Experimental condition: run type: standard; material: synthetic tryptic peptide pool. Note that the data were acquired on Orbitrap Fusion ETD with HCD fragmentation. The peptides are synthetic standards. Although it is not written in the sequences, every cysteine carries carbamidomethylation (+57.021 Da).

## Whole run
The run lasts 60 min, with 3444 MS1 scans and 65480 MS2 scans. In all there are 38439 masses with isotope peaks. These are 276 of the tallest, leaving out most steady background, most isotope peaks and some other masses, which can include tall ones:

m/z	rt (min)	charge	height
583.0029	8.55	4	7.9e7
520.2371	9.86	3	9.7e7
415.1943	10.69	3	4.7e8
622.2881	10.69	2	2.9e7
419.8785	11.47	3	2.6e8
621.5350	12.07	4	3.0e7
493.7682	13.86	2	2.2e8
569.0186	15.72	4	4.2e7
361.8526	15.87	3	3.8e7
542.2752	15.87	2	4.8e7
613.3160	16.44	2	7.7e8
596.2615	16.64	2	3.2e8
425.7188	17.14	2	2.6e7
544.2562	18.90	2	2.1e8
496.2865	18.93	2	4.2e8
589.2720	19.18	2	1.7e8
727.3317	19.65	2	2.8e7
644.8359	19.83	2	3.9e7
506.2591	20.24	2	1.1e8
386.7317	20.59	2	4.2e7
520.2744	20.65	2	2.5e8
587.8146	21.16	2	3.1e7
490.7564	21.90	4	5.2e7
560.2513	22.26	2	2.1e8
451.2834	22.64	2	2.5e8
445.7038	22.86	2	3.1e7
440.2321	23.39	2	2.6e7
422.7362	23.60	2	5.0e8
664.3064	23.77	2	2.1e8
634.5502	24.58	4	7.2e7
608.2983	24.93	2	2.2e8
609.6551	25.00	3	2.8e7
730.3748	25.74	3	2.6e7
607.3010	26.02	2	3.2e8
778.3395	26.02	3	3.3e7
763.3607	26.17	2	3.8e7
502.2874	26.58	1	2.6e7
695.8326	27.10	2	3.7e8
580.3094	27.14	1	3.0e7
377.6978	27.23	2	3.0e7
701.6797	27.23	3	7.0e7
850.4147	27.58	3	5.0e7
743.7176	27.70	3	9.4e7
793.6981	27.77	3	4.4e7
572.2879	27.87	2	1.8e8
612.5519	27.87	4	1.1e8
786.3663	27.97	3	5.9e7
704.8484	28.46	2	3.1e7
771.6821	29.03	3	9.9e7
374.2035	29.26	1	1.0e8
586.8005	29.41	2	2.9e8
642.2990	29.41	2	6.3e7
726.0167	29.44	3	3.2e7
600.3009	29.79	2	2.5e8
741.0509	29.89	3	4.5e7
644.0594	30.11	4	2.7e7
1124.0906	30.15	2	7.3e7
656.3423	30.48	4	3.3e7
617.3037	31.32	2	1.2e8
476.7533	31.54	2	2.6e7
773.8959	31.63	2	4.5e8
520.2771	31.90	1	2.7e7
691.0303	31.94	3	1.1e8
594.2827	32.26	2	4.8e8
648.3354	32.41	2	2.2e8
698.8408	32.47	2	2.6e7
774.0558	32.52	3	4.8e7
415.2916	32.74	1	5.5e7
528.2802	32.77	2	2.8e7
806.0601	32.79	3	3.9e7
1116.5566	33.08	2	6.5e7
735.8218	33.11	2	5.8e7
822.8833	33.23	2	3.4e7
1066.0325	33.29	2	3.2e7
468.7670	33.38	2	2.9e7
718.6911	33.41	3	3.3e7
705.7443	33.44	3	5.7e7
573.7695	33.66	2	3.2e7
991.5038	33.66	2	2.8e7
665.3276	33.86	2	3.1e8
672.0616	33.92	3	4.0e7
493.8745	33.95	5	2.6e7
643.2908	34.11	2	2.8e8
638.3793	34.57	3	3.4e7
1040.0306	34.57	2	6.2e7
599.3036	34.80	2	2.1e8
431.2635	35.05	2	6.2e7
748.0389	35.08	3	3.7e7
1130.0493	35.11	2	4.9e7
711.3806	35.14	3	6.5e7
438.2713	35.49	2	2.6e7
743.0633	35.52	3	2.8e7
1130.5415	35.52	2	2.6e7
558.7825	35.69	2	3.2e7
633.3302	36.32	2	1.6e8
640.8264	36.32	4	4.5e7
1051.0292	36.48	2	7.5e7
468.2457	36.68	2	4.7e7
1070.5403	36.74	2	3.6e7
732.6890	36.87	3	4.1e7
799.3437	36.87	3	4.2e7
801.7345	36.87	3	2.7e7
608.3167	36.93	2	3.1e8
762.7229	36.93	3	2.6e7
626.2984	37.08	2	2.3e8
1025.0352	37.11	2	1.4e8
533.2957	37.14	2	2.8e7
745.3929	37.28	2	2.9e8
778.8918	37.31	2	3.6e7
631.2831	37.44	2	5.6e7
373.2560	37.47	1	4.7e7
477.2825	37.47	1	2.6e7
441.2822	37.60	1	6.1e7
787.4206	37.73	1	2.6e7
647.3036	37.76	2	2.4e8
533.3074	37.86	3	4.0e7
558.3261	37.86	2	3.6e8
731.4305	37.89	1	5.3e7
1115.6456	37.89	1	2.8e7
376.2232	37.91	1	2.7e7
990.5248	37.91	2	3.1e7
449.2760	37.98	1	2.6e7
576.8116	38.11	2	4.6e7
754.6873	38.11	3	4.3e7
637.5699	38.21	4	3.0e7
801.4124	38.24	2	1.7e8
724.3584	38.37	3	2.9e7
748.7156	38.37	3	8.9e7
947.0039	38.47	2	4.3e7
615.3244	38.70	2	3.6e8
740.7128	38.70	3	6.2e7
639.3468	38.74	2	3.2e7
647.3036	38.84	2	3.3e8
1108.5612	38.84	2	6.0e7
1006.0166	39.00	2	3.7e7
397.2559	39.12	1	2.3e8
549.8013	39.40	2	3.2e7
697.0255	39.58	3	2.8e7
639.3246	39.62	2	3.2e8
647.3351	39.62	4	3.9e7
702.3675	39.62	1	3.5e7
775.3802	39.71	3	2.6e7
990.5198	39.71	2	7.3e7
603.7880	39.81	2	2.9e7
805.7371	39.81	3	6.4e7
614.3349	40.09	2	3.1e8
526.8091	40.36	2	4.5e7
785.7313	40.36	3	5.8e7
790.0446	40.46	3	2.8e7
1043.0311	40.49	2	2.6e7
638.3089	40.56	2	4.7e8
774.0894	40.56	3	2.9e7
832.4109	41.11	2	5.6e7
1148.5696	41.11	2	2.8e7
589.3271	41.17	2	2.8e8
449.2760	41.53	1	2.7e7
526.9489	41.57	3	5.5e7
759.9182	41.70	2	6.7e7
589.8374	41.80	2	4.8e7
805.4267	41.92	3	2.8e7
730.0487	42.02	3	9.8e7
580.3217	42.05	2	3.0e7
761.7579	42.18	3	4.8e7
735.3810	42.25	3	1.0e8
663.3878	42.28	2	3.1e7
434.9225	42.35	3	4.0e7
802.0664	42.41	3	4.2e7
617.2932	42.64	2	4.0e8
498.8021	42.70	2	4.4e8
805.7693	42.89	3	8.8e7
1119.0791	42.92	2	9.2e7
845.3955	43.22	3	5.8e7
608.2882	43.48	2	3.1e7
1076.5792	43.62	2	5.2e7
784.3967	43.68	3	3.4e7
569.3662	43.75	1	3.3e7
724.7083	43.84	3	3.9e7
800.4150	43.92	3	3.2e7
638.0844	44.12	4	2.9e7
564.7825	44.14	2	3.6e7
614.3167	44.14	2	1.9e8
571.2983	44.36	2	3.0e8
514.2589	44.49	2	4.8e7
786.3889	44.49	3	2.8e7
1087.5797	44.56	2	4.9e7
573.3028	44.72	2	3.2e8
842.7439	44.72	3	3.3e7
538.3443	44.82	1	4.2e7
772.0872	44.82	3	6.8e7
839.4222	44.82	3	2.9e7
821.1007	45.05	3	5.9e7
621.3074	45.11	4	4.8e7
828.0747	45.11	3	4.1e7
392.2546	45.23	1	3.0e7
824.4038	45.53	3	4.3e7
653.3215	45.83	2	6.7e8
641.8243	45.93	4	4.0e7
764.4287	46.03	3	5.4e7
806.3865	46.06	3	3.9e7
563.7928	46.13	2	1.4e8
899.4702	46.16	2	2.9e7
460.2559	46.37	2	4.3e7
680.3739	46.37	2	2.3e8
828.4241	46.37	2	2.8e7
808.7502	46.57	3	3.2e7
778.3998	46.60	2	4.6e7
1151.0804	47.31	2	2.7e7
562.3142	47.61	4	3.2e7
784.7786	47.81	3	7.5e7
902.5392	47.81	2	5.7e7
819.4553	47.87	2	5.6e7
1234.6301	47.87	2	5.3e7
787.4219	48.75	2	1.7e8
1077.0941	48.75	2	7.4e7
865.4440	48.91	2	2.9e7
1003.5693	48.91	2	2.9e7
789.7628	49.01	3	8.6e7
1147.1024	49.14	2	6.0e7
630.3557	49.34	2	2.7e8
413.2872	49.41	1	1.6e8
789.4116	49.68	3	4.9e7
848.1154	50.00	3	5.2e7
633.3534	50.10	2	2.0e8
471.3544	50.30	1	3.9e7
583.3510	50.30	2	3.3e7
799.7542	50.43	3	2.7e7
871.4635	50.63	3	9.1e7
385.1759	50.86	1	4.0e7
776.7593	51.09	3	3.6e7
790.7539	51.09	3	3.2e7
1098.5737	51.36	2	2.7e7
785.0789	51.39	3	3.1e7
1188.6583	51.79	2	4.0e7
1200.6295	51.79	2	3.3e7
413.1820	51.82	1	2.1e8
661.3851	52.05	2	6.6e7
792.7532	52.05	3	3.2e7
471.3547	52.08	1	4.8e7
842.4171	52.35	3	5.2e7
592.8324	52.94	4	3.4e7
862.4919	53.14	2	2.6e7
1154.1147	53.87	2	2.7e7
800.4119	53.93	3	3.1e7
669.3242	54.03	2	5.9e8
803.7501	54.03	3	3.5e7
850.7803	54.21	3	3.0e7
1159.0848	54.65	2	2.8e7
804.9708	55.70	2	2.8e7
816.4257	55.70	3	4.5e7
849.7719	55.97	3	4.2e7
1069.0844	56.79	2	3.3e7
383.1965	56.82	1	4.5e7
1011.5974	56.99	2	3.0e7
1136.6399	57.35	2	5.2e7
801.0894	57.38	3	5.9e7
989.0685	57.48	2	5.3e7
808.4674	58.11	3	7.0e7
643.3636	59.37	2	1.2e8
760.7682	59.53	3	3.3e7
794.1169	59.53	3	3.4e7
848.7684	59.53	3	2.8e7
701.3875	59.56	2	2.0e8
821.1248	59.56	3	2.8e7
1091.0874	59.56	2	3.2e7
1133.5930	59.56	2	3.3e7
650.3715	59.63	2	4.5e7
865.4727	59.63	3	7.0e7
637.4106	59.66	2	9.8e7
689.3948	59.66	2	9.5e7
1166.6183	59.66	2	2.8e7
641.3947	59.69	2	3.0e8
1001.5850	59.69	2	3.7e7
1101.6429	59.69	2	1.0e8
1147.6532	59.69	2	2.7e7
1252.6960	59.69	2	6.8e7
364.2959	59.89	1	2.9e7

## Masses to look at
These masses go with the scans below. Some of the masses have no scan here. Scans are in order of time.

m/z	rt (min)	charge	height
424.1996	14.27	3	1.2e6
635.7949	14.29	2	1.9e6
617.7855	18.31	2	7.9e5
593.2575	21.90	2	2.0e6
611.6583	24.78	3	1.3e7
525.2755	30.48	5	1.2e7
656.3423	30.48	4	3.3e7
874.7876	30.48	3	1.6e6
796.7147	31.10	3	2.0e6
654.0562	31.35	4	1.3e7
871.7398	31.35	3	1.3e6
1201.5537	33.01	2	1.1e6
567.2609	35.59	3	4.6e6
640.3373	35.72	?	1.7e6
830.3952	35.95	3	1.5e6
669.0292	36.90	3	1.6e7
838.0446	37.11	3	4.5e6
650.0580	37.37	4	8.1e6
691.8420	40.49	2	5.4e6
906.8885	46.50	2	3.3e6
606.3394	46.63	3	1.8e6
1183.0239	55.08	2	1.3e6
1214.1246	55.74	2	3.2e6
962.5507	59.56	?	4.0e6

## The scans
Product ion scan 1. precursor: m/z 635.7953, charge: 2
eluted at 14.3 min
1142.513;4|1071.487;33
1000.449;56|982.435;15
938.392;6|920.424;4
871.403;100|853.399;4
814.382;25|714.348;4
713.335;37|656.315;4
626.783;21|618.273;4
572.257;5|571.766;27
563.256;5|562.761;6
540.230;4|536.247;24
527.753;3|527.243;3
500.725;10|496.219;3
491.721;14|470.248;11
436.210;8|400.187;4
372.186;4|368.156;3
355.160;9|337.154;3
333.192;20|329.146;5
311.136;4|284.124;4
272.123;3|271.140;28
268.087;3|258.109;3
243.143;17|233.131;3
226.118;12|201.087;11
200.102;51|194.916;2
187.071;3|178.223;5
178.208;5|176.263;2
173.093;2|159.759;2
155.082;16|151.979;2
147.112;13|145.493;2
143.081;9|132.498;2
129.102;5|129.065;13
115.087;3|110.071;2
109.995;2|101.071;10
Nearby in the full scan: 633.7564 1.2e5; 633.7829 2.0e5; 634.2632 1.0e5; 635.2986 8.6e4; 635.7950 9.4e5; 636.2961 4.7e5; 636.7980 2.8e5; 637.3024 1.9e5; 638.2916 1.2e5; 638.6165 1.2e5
First choice: GAAAEGTGGEHWK, almost certain
Identified fragments: a2 (101.071), immonium H (110.071), int. AA-CO (115.087), b2 (129.065), y1-H2O (129.102), int. AA (143.081), y1 (147.112), int. AE-CO (173.093), int. EG (187.071), b3 (200.102), int. AE (201.087), a4 (243.143), int. AEG (258.109), b4 (271.140), int. AAE (272.123), int. AAEG (329.146), y2 (333.192), a5 (372.186), b5 (400.187), y8^2 (436.210), y3 (470.248), y9-H2O^2 (491.721), y9^2 (500.725), y10-H2O^2 (527.243), y10-H2O^2 13C (527.753), y10^2 (536.247), b7-H2O (540.230), y11-NH3^2 (563.256), y11^2 (571.766), y11^2 13C (572.257), prec-H2O^2 (626.783), y5 (656.315), y6 (713.335), y6 13C (714.348), y7 (814.382), y8-H2O (853.399), y8 (871.403), b11 (938.392), y9-H2O (982.435), y9 (1000.449), y10 (1071.487), y11 (1142.513)

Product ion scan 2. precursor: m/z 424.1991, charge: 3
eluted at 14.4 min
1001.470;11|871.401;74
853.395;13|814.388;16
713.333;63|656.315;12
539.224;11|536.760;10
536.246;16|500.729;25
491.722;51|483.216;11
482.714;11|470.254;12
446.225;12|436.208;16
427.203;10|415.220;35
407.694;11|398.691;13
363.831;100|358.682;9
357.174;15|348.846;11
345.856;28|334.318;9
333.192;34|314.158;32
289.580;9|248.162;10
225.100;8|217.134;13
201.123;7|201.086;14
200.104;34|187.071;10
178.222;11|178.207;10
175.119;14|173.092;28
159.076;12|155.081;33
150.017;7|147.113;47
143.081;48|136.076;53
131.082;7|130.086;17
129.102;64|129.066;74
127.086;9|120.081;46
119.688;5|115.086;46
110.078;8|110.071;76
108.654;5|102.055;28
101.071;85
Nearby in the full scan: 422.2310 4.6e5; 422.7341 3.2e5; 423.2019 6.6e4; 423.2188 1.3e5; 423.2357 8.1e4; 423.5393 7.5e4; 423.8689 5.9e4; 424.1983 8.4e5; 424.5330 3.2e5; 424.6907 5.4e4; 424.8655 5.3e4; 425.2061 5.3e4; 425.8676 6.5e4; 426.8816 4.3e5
Same neutral mass as scan 1, in a different charge state and at about the same time. Recurring here: that scan's y3, y5, y6, y7, y8, y8^2, y9^2 and y10^2.
First choice: GAAAEGTGGEHWK, almost certain
Identified fragments: a2 (101.071), immonium E (102.055), immonium H (110.071), int. AA-CO (115.086), b2 (129.066), y1-H2O (129.102), y1-NH3 (130.086), int. GT-CO (131.082), int. AA (143.081), y1 (147.113), int. GT (159.076), int. AE-CO (173.092), int. EG (187.071), b3 (200.104), int. AE (201.086), y2 (333.192), y6^2 (357.174), y7-H2O^2 (398.691), y7^2 (407.694), y8-H2O^2 (427.203), y8^2 (436.208), y3 (470.254), y9-H2O^2 (491.722), y9^2 (500.729), y10^2 (536.246), y5 (656.315), y6 (713.333), y7 (814.388), y8-H2O (853.395), y8 (871.401)

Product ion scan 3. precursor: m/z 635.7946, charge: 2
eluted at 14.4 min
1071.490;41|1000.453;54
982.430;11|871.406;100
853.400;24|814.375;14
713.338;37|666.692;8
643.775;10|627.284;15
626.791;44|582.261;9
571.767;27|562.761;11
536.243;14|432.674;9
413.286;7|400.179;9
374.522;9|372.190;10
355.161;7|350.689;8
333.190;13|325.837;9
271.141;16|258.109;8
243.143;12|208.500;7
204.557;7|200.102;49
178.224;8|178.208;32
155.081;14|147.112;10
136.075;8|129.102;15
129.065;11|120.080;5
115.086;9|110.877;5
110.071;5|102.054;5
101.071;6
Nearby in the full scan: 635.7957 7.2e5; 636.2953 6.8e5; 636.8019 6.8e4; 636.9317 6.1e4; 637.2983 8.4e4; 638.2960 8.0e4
The same neutral mass as scan 2, in a different charge state and at about the same time. The peaks in common include that scan's b2, b3, y1, y2, y6, y7, y8 and y10^2.
First choice: GAAAEGTGGEHWK, almost certain
Identified fragments: a2 (101.071), immonium E (102.054), immonium H (110.071), b2 (129.065), y1-H2O (129.102), y1 (147.112), b3 (200.102), a4 (243.143), int. AEG (258.109), b4 (271.141), y2 (333.190), a5 (372.190), b5 (400.179), y10^2 (536.243), y11^2 (571.767), y4-NH3 (582.261), prec-H2O^2 (626.791), prec-NH3^2 (627.284), y6 (713.338), y7 (814.375), y8-H2O (853.400), y8 (871.406), y9-H2O (982.430), y9 (1000.453), y10 (1071.490)

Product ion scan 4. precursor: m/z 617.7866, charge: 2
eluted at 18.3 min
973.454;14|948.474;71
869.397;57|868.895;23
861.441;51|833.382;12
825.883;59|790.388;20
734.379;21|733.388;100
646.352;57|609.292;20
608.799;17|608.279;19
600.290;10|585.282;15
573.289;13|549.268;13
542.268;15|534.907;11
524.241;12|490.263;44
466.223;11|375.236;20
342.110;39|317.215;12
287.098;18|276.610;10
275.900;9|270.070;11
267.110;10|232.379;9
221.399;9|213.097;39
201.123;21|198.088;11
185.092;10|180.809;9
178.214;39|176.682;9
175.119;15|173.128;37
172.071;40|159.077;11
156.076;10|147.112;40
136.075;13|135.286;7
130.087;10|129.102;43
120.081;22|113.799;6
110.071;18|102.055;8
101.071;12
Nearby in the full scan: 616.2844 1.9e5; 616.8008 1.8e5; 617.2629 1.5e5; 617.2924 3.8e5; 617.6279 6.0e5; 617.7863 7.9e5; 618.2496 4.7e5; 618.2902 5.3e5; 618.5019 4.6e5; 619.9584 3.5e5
First choice: NGDSQSGVDSLR, almost certain
Identified fragments: immonium Q (101.071), b2 (172.071), y1 (175.119), b3-NH3 (270.070), b3 (287.098), y3 (375.236), y9-NH3^2 (466.223), y4 (490.263), y6 (646.352), y7 (733.388), y7 13C (734.379), y8 (861.441), y9 (948.474)

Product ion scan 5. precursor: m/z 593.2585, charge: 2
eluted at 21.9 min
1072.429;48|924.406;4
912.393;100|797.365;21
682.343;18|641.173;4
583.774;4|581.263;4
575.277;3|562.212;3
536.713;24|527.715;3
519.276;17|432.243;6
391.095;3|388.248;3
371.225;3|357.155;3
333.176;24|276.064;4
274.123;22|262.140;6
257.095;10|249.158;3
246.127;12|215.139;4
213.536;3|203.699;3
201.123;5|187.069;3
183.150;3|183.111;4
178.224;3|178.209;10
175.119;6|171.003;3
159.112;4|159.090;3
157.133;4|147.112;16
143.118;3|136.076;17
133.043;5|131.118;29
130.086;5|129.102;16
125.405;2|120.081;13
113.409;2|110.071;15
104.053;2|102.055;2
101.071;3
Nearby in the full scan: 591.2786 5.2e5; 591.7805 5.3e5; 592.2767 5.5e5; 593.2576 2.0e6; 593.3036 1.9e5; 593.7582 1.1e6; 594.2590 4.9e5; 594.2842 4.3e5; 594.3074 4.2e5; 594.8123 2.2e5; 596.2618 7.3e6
First choice: LCDDYSVADK, almost certain
Identified fragments: y1-H2O (129.102), y1-NH3 (130.086), immonium C(cam) (133.043), immonium Y (136.076), y1 (147.112), int. AD (187.069), a2 (246.127), y2 (262.140), b2 (274.123), int. CD (276.064), y3 (333.176), int. CDD (391.095), y4 (432.243), y5 (519.276), y9-H2O^2 (527.715), y9^2 (536.713), y6 (682.343), y7 (797.365), y8 (912.393), y9 (1072.429)

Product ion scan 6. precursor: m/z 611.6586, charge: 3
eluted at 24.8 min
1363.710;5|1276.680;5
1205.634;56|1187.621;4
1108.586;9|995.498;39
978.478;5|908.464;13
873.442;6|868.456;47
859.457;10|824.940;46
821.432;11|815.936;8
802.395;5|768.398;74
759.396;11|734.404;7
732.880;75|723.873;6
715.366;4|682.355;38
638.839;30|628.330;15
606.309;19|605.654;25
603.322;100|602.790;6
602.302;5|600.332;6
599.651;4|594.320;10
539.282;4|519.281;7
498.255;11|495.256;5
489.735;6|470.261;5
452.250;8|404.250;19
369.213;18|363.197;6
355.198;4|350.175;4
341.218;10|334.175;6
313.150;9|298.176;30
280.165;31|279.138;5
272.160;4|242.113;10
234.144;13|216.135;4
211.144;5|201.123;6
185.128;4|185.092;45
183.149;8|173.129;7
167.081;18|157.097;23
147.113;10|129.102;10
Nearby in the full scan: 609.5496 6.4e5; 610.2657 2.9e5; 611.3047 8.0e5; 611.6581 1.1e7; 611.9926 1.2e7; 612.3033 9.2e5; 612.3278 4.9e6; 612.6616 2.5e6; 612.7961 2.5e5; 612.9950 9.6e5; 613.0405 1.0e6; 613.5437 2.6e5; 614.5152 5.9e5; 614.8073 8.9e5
First choice: none found

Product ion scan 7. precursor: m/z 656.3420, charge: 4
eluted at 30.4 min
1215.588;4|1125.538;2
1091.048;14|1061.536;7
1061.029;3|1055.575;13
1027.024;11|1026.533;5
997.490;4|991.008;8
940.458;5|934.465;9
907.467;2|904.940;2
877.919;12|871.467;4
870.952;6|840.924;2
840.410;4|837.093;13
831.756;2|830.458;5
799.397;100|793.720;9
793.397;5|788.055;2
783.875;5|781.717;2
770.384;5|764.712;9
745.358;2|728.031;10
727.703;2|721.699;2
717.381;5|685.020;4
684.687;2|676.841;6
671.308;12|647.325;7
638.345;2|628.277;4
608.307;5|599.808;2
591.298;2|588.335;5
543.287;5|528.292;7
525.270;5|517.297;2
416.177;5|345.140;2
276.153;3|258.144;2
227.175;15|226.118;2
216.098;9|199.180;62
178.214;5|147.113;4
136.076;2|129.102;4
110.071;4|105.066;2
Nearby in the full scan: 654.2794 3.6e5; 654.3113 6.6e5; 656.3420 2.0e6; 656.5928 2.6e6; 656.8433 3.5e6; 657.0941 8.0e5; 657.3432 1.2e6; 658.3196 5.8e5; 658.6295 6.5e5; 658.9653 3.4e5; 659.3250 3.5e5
First choice: LISQEALLHQHHCPQLEALQEK, almost certain
Identified fragments: immonium H (110.071), y1-H2O (129.102), y1 (147.113), a2 (199.180), int. SQ (216.098), int. PQ (226.118), b2 (227.175), y2-H2O (258.144), y2 (276.153), int. SQE (345.140), int. SQEA (416.177), y4 (517.297), y9^2 (528.292), y5 (588.335), y20^4 (599.808), y10^2 (608.307), y11^2 (676.841), y17^3 (684.687), y17^3 13C (685.020), y6 (717.381), y18^3 (727.703), y12^2 (745.358), y19^3 (770.384), y20^3 (799.397), y7 (830.458), y21^3 (837.093), y14^2 (877.919), y15^2 (934.465), y16^2 (991.008), y17^2 (1026.533), y17^2 13C (1027.024), y9 (1055.575), y18^2 (1091.048), y10 (1215.588)

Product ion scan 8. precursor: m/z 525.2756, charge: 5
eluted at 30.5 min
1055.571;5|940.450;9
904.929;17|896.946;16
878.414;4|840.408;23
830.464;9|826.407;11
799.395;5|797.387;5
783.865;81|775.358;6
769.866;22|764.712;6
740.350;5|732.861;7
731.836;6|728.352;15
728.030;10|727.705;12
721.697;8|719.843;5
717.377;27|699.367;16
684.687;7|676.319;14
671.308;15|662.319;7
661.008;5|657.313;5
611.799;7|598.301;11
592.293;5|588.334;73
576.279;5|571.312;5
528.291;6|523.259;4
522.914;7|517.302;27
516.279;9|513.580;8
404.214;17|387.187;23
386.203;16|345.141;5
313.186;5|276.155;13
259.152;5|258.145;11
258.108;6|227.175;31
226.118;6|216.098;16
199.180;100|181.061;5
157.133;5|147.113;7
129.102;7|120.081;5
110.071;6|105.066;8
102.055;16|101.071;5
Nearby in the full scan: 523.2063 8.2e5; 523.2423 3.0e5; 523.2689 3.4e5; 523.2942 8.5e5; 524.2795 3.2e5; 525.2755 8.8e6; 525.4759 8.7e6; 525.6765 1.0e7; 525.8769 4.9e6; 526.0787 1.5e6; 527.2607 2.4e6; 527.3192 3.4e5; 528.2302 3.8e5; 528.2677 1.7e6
The same neutral mass as scan 7, at another charge and at about the same time. Recurring here: scan 7's y5, y6, y7, y9, y9^2, y17^3, y18^3 and y20^3.
First choice: LISQEALLHQHHCPQLEALQEK, almost certain
Identified fragments: immonium Q (101.071), immonium E (102.055), immonium H (110.071), y1-H2O (129.102), y1 (147.113), a2 (199.180), int. SQ (216.098), int. PQ (226.118), b2 (227.175), int. QE (258.108), y2-H2O (258.145), y4^2 (259.152), y2 (276.155), int. ALQ (313.186), int. SQE (345.141), y3-H2O (386.203), y3-NH3 (387.187), y3 (404.214), y4 (517.302), b13^3 (523.259), y9^2 (528.291), b5 (571.312), y5 (588.334), b15^3 (598.301), y16^3 (661.008), y17^3 (684.687), y6-H2O (699.367), y6 (717.377), y18^3 (727.705), y18^3 13C (728.030), y20^3 (799.395), y7 (830.464), b15^2 (896.946), y9 (1055.571)

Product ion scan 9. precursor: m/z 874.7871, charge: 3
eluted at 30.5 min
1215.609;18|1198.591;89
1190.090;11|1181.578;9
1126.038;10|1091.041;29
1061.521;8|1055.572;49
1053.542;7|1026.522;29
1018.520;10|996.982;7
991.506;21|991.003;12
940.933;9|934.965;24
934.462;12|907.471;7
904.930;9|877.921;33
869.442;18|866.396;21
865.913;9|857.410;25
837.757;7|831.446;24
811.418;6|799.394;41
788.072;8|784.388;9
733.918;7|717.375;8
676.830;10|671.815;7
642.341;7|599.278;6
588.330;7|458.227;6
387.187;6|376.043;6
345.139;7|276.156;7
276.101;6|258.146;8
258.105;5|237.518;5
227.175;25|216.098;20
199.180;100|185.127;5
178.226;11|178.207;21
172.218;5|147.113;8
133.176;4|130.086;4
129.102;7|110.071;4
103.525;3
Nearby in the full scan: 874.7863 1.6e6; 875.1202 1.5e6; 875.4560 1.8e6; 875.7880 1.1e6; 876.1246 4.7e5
Same neutral mass as scan 7, in a different charge state and at about the same time. The peaks in common include scan 7's y10, y11^2, y14^2, y15^2, y16^2, y17^2, y18^2 and y20^3.
First choice: LISQEALLHQHHCPQLEALQEK, almost certain
Identified fragments: immonium H (110.071), y1-H2O (129.102), y1-NH3 (130.086), y1 (147.113), int. AL (185.127), a2 (199.180), int. SQ (216.098), b2 (227.175), int. QE (258.105), y2-H2O (258.146), y2 (276.156), int. SQE (345.139), y3-NH3 (387.187), int. ISQE (458.227), y5 (588.330), b6 (642.341), y11^2 (676.830), y6 (717.375), b13^2 (784.388), y20^3 (799.394), y14^2 (877.921), y15^2 (934.462), y15^2 13C (934.965), y16^2 (991.003), y16^2 13C (991.506), y17^2 (1026.522), b18^2 (1053.542), y9 (1055.572), y18^2 (1091.041), y20-NH3^2 (1190.090), y20^2 (1198.591), y10 (1215.609)

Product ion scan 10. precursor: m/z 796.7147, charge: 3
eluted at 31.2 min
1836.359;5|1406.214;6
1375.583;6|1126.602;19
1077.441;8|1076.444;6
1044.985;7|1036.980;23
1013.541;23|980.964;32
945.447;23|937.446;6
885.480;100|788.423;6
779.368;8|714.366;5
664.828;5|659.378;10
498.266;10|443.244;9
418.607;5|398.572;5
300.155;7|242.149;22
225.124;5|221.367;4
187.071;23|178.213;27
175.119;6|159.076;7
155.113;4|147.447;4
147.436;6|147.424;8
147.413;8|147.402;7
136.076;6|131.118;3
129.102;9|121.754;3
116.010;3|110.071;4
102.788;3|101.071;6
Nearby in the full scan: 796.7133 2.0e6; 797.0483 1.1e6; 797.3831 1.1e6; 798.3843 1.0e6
First choice: GELQACSSEHYLQPETNGVIR, almost certain
Identified fragments: immonium Q (101.071), immonium H (110.071), immonium Y (136.076), a2 (159.076), y1 (175.119), b2 (187.071), int. LQ (242.149), b3 (300.155), y8^2 (443.244), y9-H2O^2 (498.266), y6 (659.378), y7 (788.423), y8 (885.480), y16^2 (945.447), y17^2 (980.964), y9 (1013.541), y18^2 (1044.985), y10 (1126.602), b12 (1375.583)

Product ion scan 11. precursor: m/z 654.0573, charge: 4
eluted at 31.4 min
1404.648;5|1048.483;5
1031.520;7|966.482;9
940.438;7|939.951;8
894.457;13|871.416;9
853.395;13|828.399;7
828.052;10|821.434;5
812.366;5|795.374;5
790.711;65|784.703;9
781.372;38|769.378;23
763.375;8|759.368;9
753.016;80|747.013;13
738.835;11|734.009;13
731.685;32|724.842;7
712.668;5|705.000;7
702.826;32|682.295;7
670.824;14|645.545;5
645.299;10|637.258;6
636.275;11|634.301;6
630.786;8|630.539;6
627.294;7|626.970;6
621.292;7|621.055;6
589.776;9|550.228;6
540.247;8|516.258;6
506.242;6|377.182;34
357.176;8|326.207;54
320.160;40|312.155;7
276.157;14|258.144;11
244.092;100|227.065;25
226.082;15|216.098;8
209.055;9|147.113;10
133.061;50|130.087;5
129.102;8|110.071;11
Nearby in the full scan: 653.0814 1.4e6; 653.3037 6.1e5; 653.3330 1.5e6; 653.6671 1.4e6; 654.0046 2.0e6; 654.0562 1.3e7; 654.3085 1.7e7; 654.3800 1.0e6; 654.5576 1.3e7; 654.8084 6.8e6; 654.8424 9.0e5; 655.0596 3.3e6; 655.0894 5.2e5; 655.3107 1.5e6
First choice: DQLGSSFHSHLPEM(+15.99)HIFQTEEK, almost certain
Identified fragments: immonium H (110.071), y1-H2O (129.102), y1-NH3 (130.087), y1 (147.113), a2 (216.098), b2-H2O (226.082), b2-NH3 (227.065), b2 (244.092), y2-H2O (258.144), y2 (276.157), b3 (357.176), int. FQT (377.182), y4 (506.242), y8^2 (516.258), y9^2 (589.776), y15^3 (626.970), y15^3 13C (627.294), y5 (634.301), b12-NH3^2 (645.299), y11-CH4SO^2 (670.824), y11^2 (702.826), y17^3 (705.000), y18^3 (734.009), y19^3 (753.016), y12^2 (759.368), y6 (781.372), y20^3 (790.711), y14^2 (871.416), y7 (894.457), y15^2 (939.951), y15^2 13C (940.438), y8 (1031.520), y17-NH3^2 (1048.483), y11 (1404.648)

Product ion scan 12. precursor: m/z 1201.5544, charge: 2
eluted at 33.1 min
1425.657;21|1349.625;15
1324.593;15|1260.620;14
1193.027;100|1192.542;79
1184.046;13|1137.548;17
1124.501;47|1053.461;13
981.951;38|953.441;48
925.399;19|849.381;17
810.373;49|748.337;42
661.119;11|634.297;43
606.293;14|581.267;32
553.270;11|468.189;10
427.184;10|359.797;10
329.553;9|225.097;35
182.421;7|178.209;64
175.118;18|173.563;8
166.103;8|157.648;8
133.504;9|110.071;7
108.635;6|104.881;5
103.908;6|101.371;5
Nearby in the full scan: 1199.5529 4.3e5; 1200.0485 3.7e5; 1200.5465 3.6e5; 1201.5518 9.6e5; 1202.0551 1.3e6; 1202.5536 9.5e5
First choice: (-17.03)-QNTLGHNTQTSIAQDFSSEQGR, almost certain
Identified fragments: immonium H (110.071), y1 (175.118), a6 (606.293), b6 (634.297), b7 (748.337), y7 (810.373), b8 (849.381), y8 (925.399), y17^2 (953.441), y18^2 (981.951), y9 (1053.461), y10 (1124.501), prec-H2O^2 (1192.542), prec-NH3^2 (1193.027), y12 (1324.593), b13 (1349.625), y13 (1425.657)

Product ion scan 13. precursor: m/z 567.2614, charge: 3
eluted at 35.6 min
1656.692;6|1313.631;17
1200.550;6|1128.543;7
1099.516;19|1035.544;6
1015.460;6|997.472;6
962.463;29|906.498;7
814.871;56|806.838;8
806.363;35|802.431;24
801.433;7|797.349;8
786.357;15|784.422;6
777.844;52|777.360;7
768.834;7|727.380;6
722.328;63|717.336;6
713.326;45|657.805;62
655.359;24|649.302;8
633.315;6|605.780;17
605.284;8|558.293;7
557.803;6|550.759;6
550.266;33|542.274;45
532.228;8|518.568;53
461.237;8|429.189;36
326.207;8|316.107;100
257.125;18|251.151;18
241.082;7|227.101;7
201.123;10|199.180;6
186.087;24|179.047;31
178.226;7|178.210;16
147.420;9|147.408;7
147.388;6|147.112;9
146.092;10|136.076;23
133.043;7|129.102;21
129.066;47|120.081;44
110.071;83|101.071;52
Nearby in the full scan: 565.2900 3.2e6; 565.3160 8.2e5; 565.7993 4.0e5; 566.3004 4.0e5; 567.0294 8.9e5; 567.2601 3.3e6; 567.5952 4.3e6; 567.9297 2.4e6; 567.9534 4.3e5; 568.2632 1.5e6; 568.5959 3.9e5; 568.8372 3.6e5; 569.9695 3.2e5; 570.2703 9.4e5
First choice: AGQESQHCFLLLHC, almost certain
Identified fragments: a2 (101.071), immonium H (110.071), immonium F (120.081), b2 (129.066), immonium C(cam) (133.043), y1 (179.047), int. GQ (186.087), int. LH (251.151), b3 (257.125), y2 (316.107), y3 (429.189), y4 (542.274), y8^2 (550.266), y8^2 13C (550.759), y9-NH3^2 (605.780), y10-NH3^2 (649.302), y5 (655.359), y10^2 (657.805), y11-H2O^2 (713.326), y11^2 (722.328), y12-H2O^2 (777.360), y12-NH3^2 (777.844), y12^2 (786.357), y6 (802.431), y13-NH3^2 (806.363), y13^2 (814.871), y7 (962.463), y8 (1099.516)

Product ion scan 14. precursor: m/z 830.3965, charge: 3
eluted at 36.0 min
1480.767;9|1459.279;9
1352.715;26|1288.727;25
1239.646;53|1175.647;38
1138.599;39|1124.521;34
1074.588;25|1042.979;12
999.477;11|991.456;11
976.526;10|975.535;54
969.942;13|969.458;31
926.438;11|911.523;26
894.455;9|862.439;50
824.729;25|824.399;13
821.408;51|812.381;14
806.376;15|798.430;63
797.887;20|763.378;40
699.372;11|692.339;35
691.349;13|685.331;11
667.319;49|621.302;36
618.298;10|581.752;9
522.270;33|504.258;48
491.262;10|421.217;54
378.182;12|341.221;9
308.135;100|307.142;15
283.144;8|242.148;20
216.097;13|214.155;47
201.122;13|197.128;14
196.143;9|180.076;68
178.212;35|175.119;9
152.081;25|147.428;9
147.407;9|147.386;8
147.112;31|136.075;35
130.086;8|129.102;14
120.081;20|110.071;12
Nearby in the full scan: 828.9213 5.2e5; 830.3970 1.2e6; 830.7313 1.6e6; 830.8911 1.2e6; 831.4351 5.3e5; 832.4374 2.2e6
First choice: QIYFTLESHENALHDAEIACK, almost certain
Identified fragments: immonium H (110.071), immonium F (120.081), y1-H2O (129.102), y1-NH3 (130.086), immonium Y (136.075), y1 (147.112), a2 (214.155), b2 (242.148), y2 (307.142), y3 (378.182), y4 (491.262), y11^2 (621.302), y6 (691.349), y14^2 (797.887), y7 (806.376), prec-H2O^3 (824.399), prec-NH3^3 (824.729), y17^2 (969.458), b17-NH3^2 (991.456), y18^2 (1042.979), y19^2 (1124.521)

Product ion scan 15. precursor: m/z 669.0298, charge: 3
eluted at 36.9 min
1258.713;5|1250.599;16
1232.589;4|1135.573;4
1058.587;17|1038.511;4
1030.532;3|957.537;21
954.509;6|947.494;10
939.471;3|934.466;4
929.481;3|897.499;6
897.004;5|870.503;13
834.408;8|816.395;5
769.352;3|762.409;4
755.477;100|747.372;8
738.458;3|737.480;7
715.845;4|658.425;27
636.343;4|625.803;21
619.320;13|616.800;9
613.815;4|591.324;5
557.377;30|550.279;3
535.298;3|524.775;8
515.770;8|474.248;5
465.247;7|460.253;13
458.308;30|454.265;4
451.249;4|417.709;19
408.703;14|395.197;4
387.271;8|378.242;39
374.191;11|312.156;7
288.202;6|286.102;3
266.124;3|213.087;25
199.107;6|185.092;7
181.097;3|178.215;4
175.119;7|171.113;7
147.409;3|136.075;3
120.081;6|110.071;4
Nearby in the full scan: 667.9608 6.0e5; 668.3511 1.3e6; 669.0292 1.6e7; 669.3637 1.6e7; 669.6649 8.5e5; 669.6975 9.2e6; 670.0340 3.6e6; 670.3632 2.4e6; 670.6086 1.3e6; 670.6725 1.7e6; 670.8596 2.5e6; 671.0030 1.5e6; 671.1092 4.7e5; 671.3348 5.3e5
First choice: PDVGLHQSLTSDPTVAVLR, almost certain
Identified fragments: immonium H (110.071), int. GL (171.113), y1 (175.119), int. PT-H2O (181.097), a2 (185.092), int. PT (199.107), b2 (213.087), int. HQ (266.124), y2 (288.202), b3 (312.156), b7^2 (374.191), y7^2 (378.242), y3 (387.271), b8-H2O^2 (408.703), b8^2 (417.709), y4 (458.308), b9-H2O^2 (465.247), b9^2 (474.248), b10-H2O^2 (515.770), b10^2 (524.775), y5 (557.377), a6 (591.324), b12-H2O^2 (616.800), b6 (619.320), b12^2 (625.803), y6 (658.425), b14-H2O^2 (715.845), y7-NH3 (738.458), b7 (747.372), y7 (755.477), y14^2 (762.409), b8-H2O (816.395), b8 (834.408), y8 (870.503), y17^2 (897.004), y17^2 13C (897.499), b9-H2O (929.481), b9 (947.494), y18^2 (954.509), y9 (957.537), b10-H2O (1030.532), y10 (1058.587), b11 (1135.573), b12-H2O (1232.589), b12 (1250.599)

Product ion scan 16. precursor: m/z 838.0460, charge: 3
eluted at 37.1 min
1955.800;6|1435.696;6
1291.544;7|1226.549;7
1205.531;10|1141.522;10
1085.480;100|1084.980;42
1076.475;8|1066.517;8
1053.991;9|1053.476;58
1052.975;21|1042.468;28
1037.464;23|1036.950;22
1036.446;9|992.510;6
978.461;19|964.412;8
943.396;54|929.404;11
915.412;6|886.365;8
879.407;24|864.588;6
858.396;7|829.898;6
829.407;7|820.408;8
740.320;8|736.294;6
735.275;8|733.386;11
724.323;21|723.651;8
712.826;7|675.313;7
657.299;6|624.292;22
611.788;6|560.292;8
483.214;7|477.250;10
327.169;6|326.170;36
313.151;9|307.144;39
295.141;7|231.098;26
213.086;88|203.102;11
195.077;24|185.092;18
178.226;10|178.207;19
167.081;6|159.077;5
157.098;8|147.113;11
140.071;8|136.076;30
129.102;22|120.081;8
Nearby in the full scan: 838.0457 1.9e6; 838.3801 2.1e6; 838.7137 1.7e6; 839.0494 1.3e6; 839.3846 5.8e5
First choice: ETLPSQFCDKTYVGFDM(+15.99)GICK, almost certain
Identified fragments: immonium F (120.081), y1-H2O (129.102), immonium Y (136.076), y1 (147.113), int. VG (157.098), int. PS-H2O (167.081), int. PS (185.092), a2 (203.102), b2-H2O (213.086), b2 (231.098), int. PSQ-H2O (295.141), y2 (307.144), int. PSQ (313.151), b3-H2O (326.170), b3-H2O 13C (327.169), y4 (477.250), y5-CH4SO (560.292), y5 (624.292), y6-CH4SO (675.313), y18^3 (723.651), int. PSQFCD (735.275), y8-CH4SO (879.407), y7 (886.365), y8 (943.396), y9-CH4SO (978.461), y17^2 (1036.446), y17^2 13C (1036.950), y17^2 13C2 (1037.464), y9 (1042.468), y18-CH4SO^2 (1052.975), y18-NH3^2 (1076.475), y18^2 (1084.980), y18^2 13C (1085.480), y19^2 (1141.522), y10 (1205.531)

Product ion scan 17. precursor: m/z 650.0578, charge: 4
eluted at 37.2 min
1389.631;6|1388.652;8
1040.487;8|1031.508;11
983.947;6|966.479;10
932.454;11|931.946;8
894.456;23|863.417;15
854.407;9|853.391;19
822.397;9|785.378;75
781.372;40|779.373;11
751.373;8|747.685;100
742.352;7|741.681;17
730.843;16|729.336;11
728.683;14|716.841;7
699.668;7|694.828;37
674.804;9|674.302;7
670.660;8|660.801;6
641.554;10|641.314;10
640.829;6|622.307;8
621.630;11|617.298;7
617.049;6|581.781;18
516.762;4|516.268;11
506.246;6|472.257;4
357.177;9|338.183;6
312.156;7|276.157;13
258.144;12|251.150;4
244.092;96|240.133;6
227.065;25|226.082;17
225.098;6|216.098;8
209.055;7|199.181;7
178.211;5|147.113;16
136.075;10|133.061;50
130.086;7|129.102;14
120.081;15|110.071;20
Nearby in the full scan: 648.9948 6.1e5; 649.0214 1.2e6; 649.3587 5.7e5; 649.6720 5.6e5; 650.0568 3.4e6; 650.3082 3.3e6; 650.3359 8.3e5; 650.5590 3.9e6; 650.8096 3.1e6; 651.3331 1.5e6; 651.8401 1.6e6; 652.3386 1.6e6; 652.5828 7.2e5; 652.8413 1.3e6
Relative to scan 11, this peptide measures about 16.00 Da lighter. Shared peaks include scan 11's b2, b3, y1, y2, y4, y6, y7 and y8. Shifted by that mass, divided by the ion's charge: scan 11's y9^2 to 581.781, y11 to 1388.652, y11^2 to 694.828, y12^2 to 751.373, y14^2 to 863.417.
First choice: DQLGSSFHSHLPEMHIFQTEEK, almost certain
Identified fragments: immonium H (110.071), immonium F (120.081), y1-H2O (129.102), y1-NH3 (130.086), y1 (147.113), a2 (216.098), int. HS (225.098), b2-H2O (226.082), b2-NH3 (227.065), b2 (244.092), int. HL (251.150), y2-H2O (258.144), y2 (276.157), int. SHL (338.183), b3 (357.177), y4 (506.246), y9^2 (581.781), y15^3 (621.630), y16^3 (670.660), y11^2 (694.828), y17^3 (699.668), y18^3 (728.683), y19^3 (747.685), y12^2 (751.373), y6 (781.372), y20^3 (785.378), y14^2 (863.417), y7 (894.456), y15^2 (931.946), y15^2 13C (932.454), y8 (1031.508), y17-NH3^2 (1040.487), y11 (1388.652)

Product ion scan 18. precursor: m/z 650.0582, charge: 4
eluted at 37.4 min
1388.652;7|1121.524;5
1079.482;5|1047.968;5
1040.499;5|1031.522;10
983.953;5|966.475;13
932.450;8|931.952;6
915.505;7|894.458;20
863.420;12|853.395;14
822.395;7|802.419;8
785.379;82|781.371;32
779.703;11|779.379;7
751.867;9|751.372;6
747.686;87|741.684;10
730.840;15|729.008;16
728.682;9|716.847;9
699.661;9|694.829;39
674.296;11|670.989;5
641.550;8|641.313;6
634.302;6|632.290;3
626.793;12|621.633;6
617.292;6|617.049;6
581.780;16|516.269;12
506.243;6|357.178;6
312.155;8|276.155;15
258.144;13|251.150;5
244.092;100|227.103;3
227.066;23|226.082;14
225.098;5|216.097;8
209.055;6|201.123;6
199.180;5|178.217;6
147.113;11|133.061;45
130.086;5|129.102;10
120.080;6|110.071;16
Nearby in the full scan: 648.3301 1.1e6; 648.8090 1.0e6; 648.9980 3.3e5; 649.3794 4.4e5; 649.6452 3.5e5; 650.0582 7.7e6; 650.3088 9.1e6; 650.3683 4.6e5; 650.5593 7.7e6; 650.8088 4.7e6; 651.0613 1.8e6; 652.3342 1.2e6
The same precursor as scan 17 and at about the same time. The peaks in common include that scan's y12^2, y14^2, y15^2, y15^3, y17^3, y18^3, y19^3 and y20^3.
First choice: DQLGSSFHSHLPEMHIFQTEEK, almost certain
Identified fragments: immonium H (110.071), immonium F (120.080), y1-H2O (129.102), y1-NH3 (130.086), y1 (147.113), a2 (216.097), int. HS (225.098), b2-H2O (226.082), b2-NH3 (227.066), int. PE (227.103), b2 (244.092), int. HL (251.150), y2-H2O (258.144), y2 (276.155), b3 (357.178), y4 (506.243), y8^2 (516.269), y9^2 (581.780), y15^3 (621.633), y5 (634.302), y11^2 (694.829), y17^3 (699.661), y18^3 (728.682), y18^3 13C (729.008), y19^3 (747.686), y12^2 (751.372), y12^2 13C (751.867), y6 (781.371), y20^3 (785.379), y14^2 (863.420), y7 (894.458), y15^2 (931.952), y15^2 13C (932.450), y8 (1031.522), y11 (1388.652)

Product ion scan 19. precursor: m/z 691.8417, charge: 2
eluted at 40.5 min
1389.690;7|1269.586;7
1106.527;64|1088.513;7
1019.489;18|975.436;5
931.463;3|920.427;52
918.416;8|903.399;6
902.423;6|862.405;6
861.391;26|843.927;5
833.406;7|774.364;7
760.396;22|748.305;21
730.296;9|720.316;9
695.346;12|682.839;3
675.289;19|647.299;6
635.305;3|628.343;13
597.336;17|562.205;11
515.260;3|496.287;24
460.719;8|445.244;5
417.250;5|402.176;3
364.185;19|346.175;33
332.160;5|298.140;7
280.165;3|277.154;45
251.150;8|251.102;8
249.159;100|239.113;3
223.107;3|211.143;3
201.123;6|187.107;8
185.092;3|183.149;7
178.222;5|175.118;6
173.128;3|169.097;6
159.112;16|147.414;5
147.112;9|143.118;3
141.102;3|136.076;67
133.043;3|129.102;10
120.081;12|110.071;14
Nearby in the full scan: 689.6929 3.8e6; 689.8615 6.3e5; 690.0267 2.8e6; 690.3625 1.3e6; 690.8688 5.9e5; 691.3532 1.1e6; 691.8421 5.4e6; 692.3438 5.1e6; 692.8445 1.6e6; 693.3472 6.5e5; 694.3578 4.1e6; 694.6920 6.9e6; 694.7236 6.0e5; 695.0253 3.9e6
First choice: LYSVCYTHIGGL, almost certain
Identified fragments: immonium H (110.071), immonium C(cam) (133.043), immonium Y (136.076), int. SV-CO (159.112), int. SV-H2O (169.097), int. SV (187.107), int. YS-CO (223.107), int. TH (239.113), a2 (249.159), int. YS (251.102), int. HI (251.150), b2 (277.154), b3-H2O (346.175), b3 (364.185), int. YTH (402.176), b4-H2O (445.244), y8^2 (460.719), y5 (496.287), int. YTHI (515.260), int. CYTH (562.205), y6 (597.336), y11^2 (635.305), prec-H2O^2 (682.839), y7 (760.396), y8-H2O (902.423), y8 (920.427), y9 (1019.489), y10-H2O (1088.513), y10 (1106.527), y11 (1269.586)

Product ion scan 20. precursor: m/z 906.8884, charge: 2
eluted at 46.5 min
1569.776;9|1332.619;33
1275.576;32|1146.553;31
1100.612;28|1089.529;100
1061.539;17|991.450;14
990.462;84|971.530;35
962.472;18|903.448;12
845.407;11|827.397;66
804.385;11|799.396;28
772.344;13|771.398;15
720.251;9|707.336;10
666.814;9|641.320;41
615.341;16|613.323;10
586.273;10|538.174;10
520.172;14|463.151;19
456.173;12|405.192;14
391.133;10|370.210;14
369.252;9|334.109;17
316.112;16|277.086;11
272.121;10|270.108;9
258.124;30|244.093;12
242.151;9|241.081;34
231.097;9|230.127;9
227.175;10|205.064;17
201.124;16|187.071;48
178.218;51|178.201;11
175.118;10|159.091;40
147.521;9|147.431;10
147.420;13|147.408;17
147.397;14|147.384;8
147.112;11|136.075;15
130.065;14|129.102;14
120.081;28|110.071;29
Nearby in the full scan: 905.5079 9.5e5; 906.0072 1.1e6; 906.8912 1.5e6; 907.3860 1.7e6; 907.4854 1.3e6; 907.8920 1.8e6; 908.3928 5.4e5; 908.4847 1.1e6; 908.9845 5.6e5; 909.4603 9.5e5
First choice: WAFVHWYVGEGM(+15.99)EEG, almost certain
Identified fragments: immonium H (110.071), immonium F (120.081), immonium Y (136.075), immonium W (159.091), y2-H2O (187.071), int. GM(+15.99) (205.064), a2 (230.127), int. GEG (244.093), b2 (258.124), int. M(+15.99)E (277.086), y3-H2O (316.112), int. EGM(+15.99) (334.109), int. GEGM(+15.99) (391.133), b3 (405.192), y4-H2O (463.151), y5-H2O (520.172), int. VHWY (586.273), a5 (613.323), b5 (641.320), b11^2 (666.814), a6 (799.396), b6 (827.397), a7 (962.472), b7 (990.462), b7 13C (991.450), a8 (1061.539), b8 (1089.529), b9 (1146.553), b11 (1332.619)

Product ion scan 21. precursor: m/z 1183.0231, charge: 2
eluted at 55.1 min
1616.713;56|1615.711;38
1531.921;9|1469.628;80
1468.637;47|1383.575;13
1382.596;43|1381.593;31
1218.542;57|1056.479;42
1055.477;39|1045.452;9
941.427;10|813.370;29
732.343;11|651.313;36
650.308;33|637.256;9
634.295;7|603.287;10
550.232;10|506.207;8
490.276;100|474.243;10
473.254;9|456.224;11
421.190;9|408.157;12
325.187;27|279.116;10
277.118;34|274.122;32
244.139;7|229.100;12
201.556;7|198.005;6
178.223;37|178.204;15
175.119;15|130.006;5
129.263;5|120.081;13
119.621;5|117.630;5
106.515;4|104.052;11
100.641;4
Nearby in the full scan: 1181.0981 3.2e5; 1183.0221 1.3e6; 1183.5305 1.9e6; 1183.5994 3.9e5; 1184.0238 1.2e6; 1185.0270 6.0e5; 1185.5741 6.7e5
First choice: AAMFESLFSYYNQYCPAFR, almost certain
Identified fragments: immonium M (104.052), immonium F (120.081), y1 (175.119), b3 (274.122), int. FE (277.118), int. MF (279.116), int. MFE (408.157), b4 (421.190), y4-NH3 (473.254), y4 (490.276), b5 (550.232), b6 (637.256), y5 (650.308), b7-H2O (732.343), y6 (813.370), y7 (941.427), y8 (1055.477), y8 13C (1056.479), y9 (1218.542), y10 (1381.593), y10 13C (1382.596), y11 (1468.637), y11 13C (1469.628), y12 (1615.711), y12 13C (1616.713)

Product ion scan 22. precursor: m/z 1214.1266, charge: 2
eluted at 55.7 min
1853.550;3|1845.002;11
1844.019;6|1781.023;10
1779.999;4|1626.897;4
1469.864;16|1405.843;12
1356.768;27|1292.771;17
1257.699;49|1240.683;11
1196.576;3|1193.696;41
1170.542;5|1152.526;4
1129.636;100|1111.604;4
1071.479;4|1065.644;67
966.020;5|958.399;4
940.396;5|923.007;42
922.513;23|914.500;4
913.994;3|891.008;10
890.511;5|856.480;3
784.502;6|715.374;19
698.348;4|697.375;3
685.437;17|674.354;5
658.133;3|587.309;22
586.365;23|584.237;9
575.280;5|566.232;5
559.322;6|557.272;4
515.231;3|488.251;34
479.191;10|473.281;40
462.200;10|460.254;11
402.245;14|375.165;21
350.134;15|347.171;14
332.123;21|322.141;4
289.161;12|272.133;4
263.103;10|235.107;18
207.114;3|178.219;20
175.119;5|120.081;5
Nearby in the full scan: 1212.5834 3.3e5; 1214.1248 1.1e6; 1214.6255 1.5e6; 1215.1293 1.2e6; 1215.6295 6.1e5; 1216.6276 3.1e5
First choice: DFSFSPGGYLVQPTM(+15.99)VVIALNR, almost certain
Identified fragments: immonium F (120.081), y1 (175.119), a2 (235.107), b2 (263.103), y2-NH3 (272.133), y2 (289.161), a3 (322.141), b3-H2O (332.123), b3 (350.134), int. PGGY (375.165), y3 (402.245), y4 (473.281), b4-H2O (479.191), int. PGGYL (488.251), b5-H2O (566.232), b5 (584.237), y5 (586.365), y6 (685.437), y7 (784.502), y17-CH4SO^2 (890.511), y17-NH3^2 (913.994), y8-NH3 (914.500), y17^2 (922.513), y17^2 13C (923.007), b9-H2O (940.396), b9 (958.399), y18^2 (966.020), y10-CH4SO (1065.644), b10 (1071.479), y10 (1129.636), b11-H2O (1152.526), b11 (1170.542), y11-CH4SO (1193.696), y11-NH3 (1240.683), y11 (1257.699), y12-CH4SO (1292.771), y12 (1356.768), y13-CH4SO (1405.843), y13 (1469.864), y17-CH4SO (1779.999), y17 (1844.019), y17 13C (1845.002)

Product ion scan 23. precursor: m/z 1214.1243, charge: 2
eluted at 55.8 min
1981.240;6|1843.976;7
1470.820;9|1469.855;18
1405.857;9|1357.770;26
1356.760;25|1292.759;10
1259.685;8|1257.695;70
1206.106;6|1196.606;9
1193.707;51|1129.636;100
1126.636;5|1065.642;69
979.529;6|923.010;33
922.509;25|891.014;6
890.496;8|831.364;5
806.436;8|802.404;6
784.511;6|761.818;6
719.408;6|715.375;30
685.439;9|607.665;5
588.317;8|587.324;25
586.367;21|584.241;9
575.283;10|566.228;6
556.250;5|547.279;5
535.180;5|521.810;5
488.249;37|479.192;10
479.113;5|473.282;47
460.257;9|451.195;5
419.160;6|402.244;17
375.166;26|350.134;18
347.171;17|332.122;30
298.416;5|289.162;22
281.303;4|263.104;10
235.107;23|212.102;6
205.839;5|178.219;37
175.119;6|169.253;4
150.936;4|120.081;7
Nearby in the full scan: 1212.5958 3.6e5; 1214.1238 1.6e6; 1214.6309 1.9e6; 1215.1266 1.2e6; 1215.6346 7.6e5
The same precursor as scan 22 and at about the same time. The peaks in common include that scan's y5, y6, y7, y10, y11, y12, y13 and y17^2.
First choice: DFSFSPGGYLVQPTM(+15.99)VVIALNR, almost certain
Identified fragments: immonium F (120.081), y1 (175.119), int. PGG (212.102), a2 (235.107), b2 (263.104), y2 (289.162), b3-H2O (332.122), b3 (350.134), int. PGGY (375.166), y3 (402.244), y4 (473.282), b4-H2O (479.192), int. PGGYL (488.249), b5-H2O (566.228), b5 (584.241), y5 (586.367), int. PGGYLV (587.324), int. PGGYLV 13C (588.317), y6 (685.439), y7 (784.511), y17^2 (922.509), y17^2 13C (923.010), y10-CH4SO (1065.642), y10 (1129.636), y11-CH4SO (1193.707), y11 (1257.695), y12-CH4SO (1292.759), y12 (1356.760), y12 13C (1357.770), y13-CH4SO (1405.857), y13 (1469.855), y17 (1843.976)

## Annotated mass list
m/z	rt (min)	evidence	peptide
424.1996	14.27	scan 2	GAAAEGTGGEHWK
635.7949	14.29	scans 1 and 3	GAAAEGTGGEHWK
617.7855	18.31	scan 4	NGDSQSGVDSLR
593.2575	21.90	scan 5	LCDDYSVADK
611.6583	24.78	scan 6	unknown
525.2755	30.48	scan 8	LISQEALLHQHHCPQLEALQEK
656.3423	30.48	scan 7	LISQEALLHQHHCPQLEALQEK
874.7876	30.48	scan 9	LISQEALLHQHHCPQLEALQEK
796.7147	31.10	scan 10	GELQACSSEHYLQPETNGVIR
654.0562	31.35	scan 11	DQLGSSFHSHLPEM(+15.99)HIFQTEEK
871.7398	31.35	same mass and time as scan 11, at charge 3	DQLGSSFHSHLPEM(+15.99)HIFQTEEK
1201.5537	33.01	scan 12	(-17.03)-QNTLGHNTQTSIAQDFSSEQGR
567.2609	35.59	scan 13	AGQESQHCFLLLHC
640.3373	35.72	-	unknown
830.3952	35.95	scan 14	QIYFTLESHENALHDAEIACK
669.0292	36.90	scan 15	PDVGLHQSLTSDPTVAVLR
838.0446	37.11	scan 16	ETLPSQFCDKTYVGFDM(+15.99)GICK
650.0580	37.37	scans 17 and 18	DQLGSSFHSHLPEMHIFQTEEK
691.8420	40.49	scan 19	LYSVCYTHIGGL
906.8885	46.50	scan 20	WAFVHWYVGEGM(+15.99)EEG
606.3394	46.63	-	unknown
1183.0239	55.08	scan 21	AAMFESLFSYYNQYCPAFR
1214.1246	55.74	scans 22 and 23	DFSFSPGGYLVQPTM(+15.99)VVIALNR
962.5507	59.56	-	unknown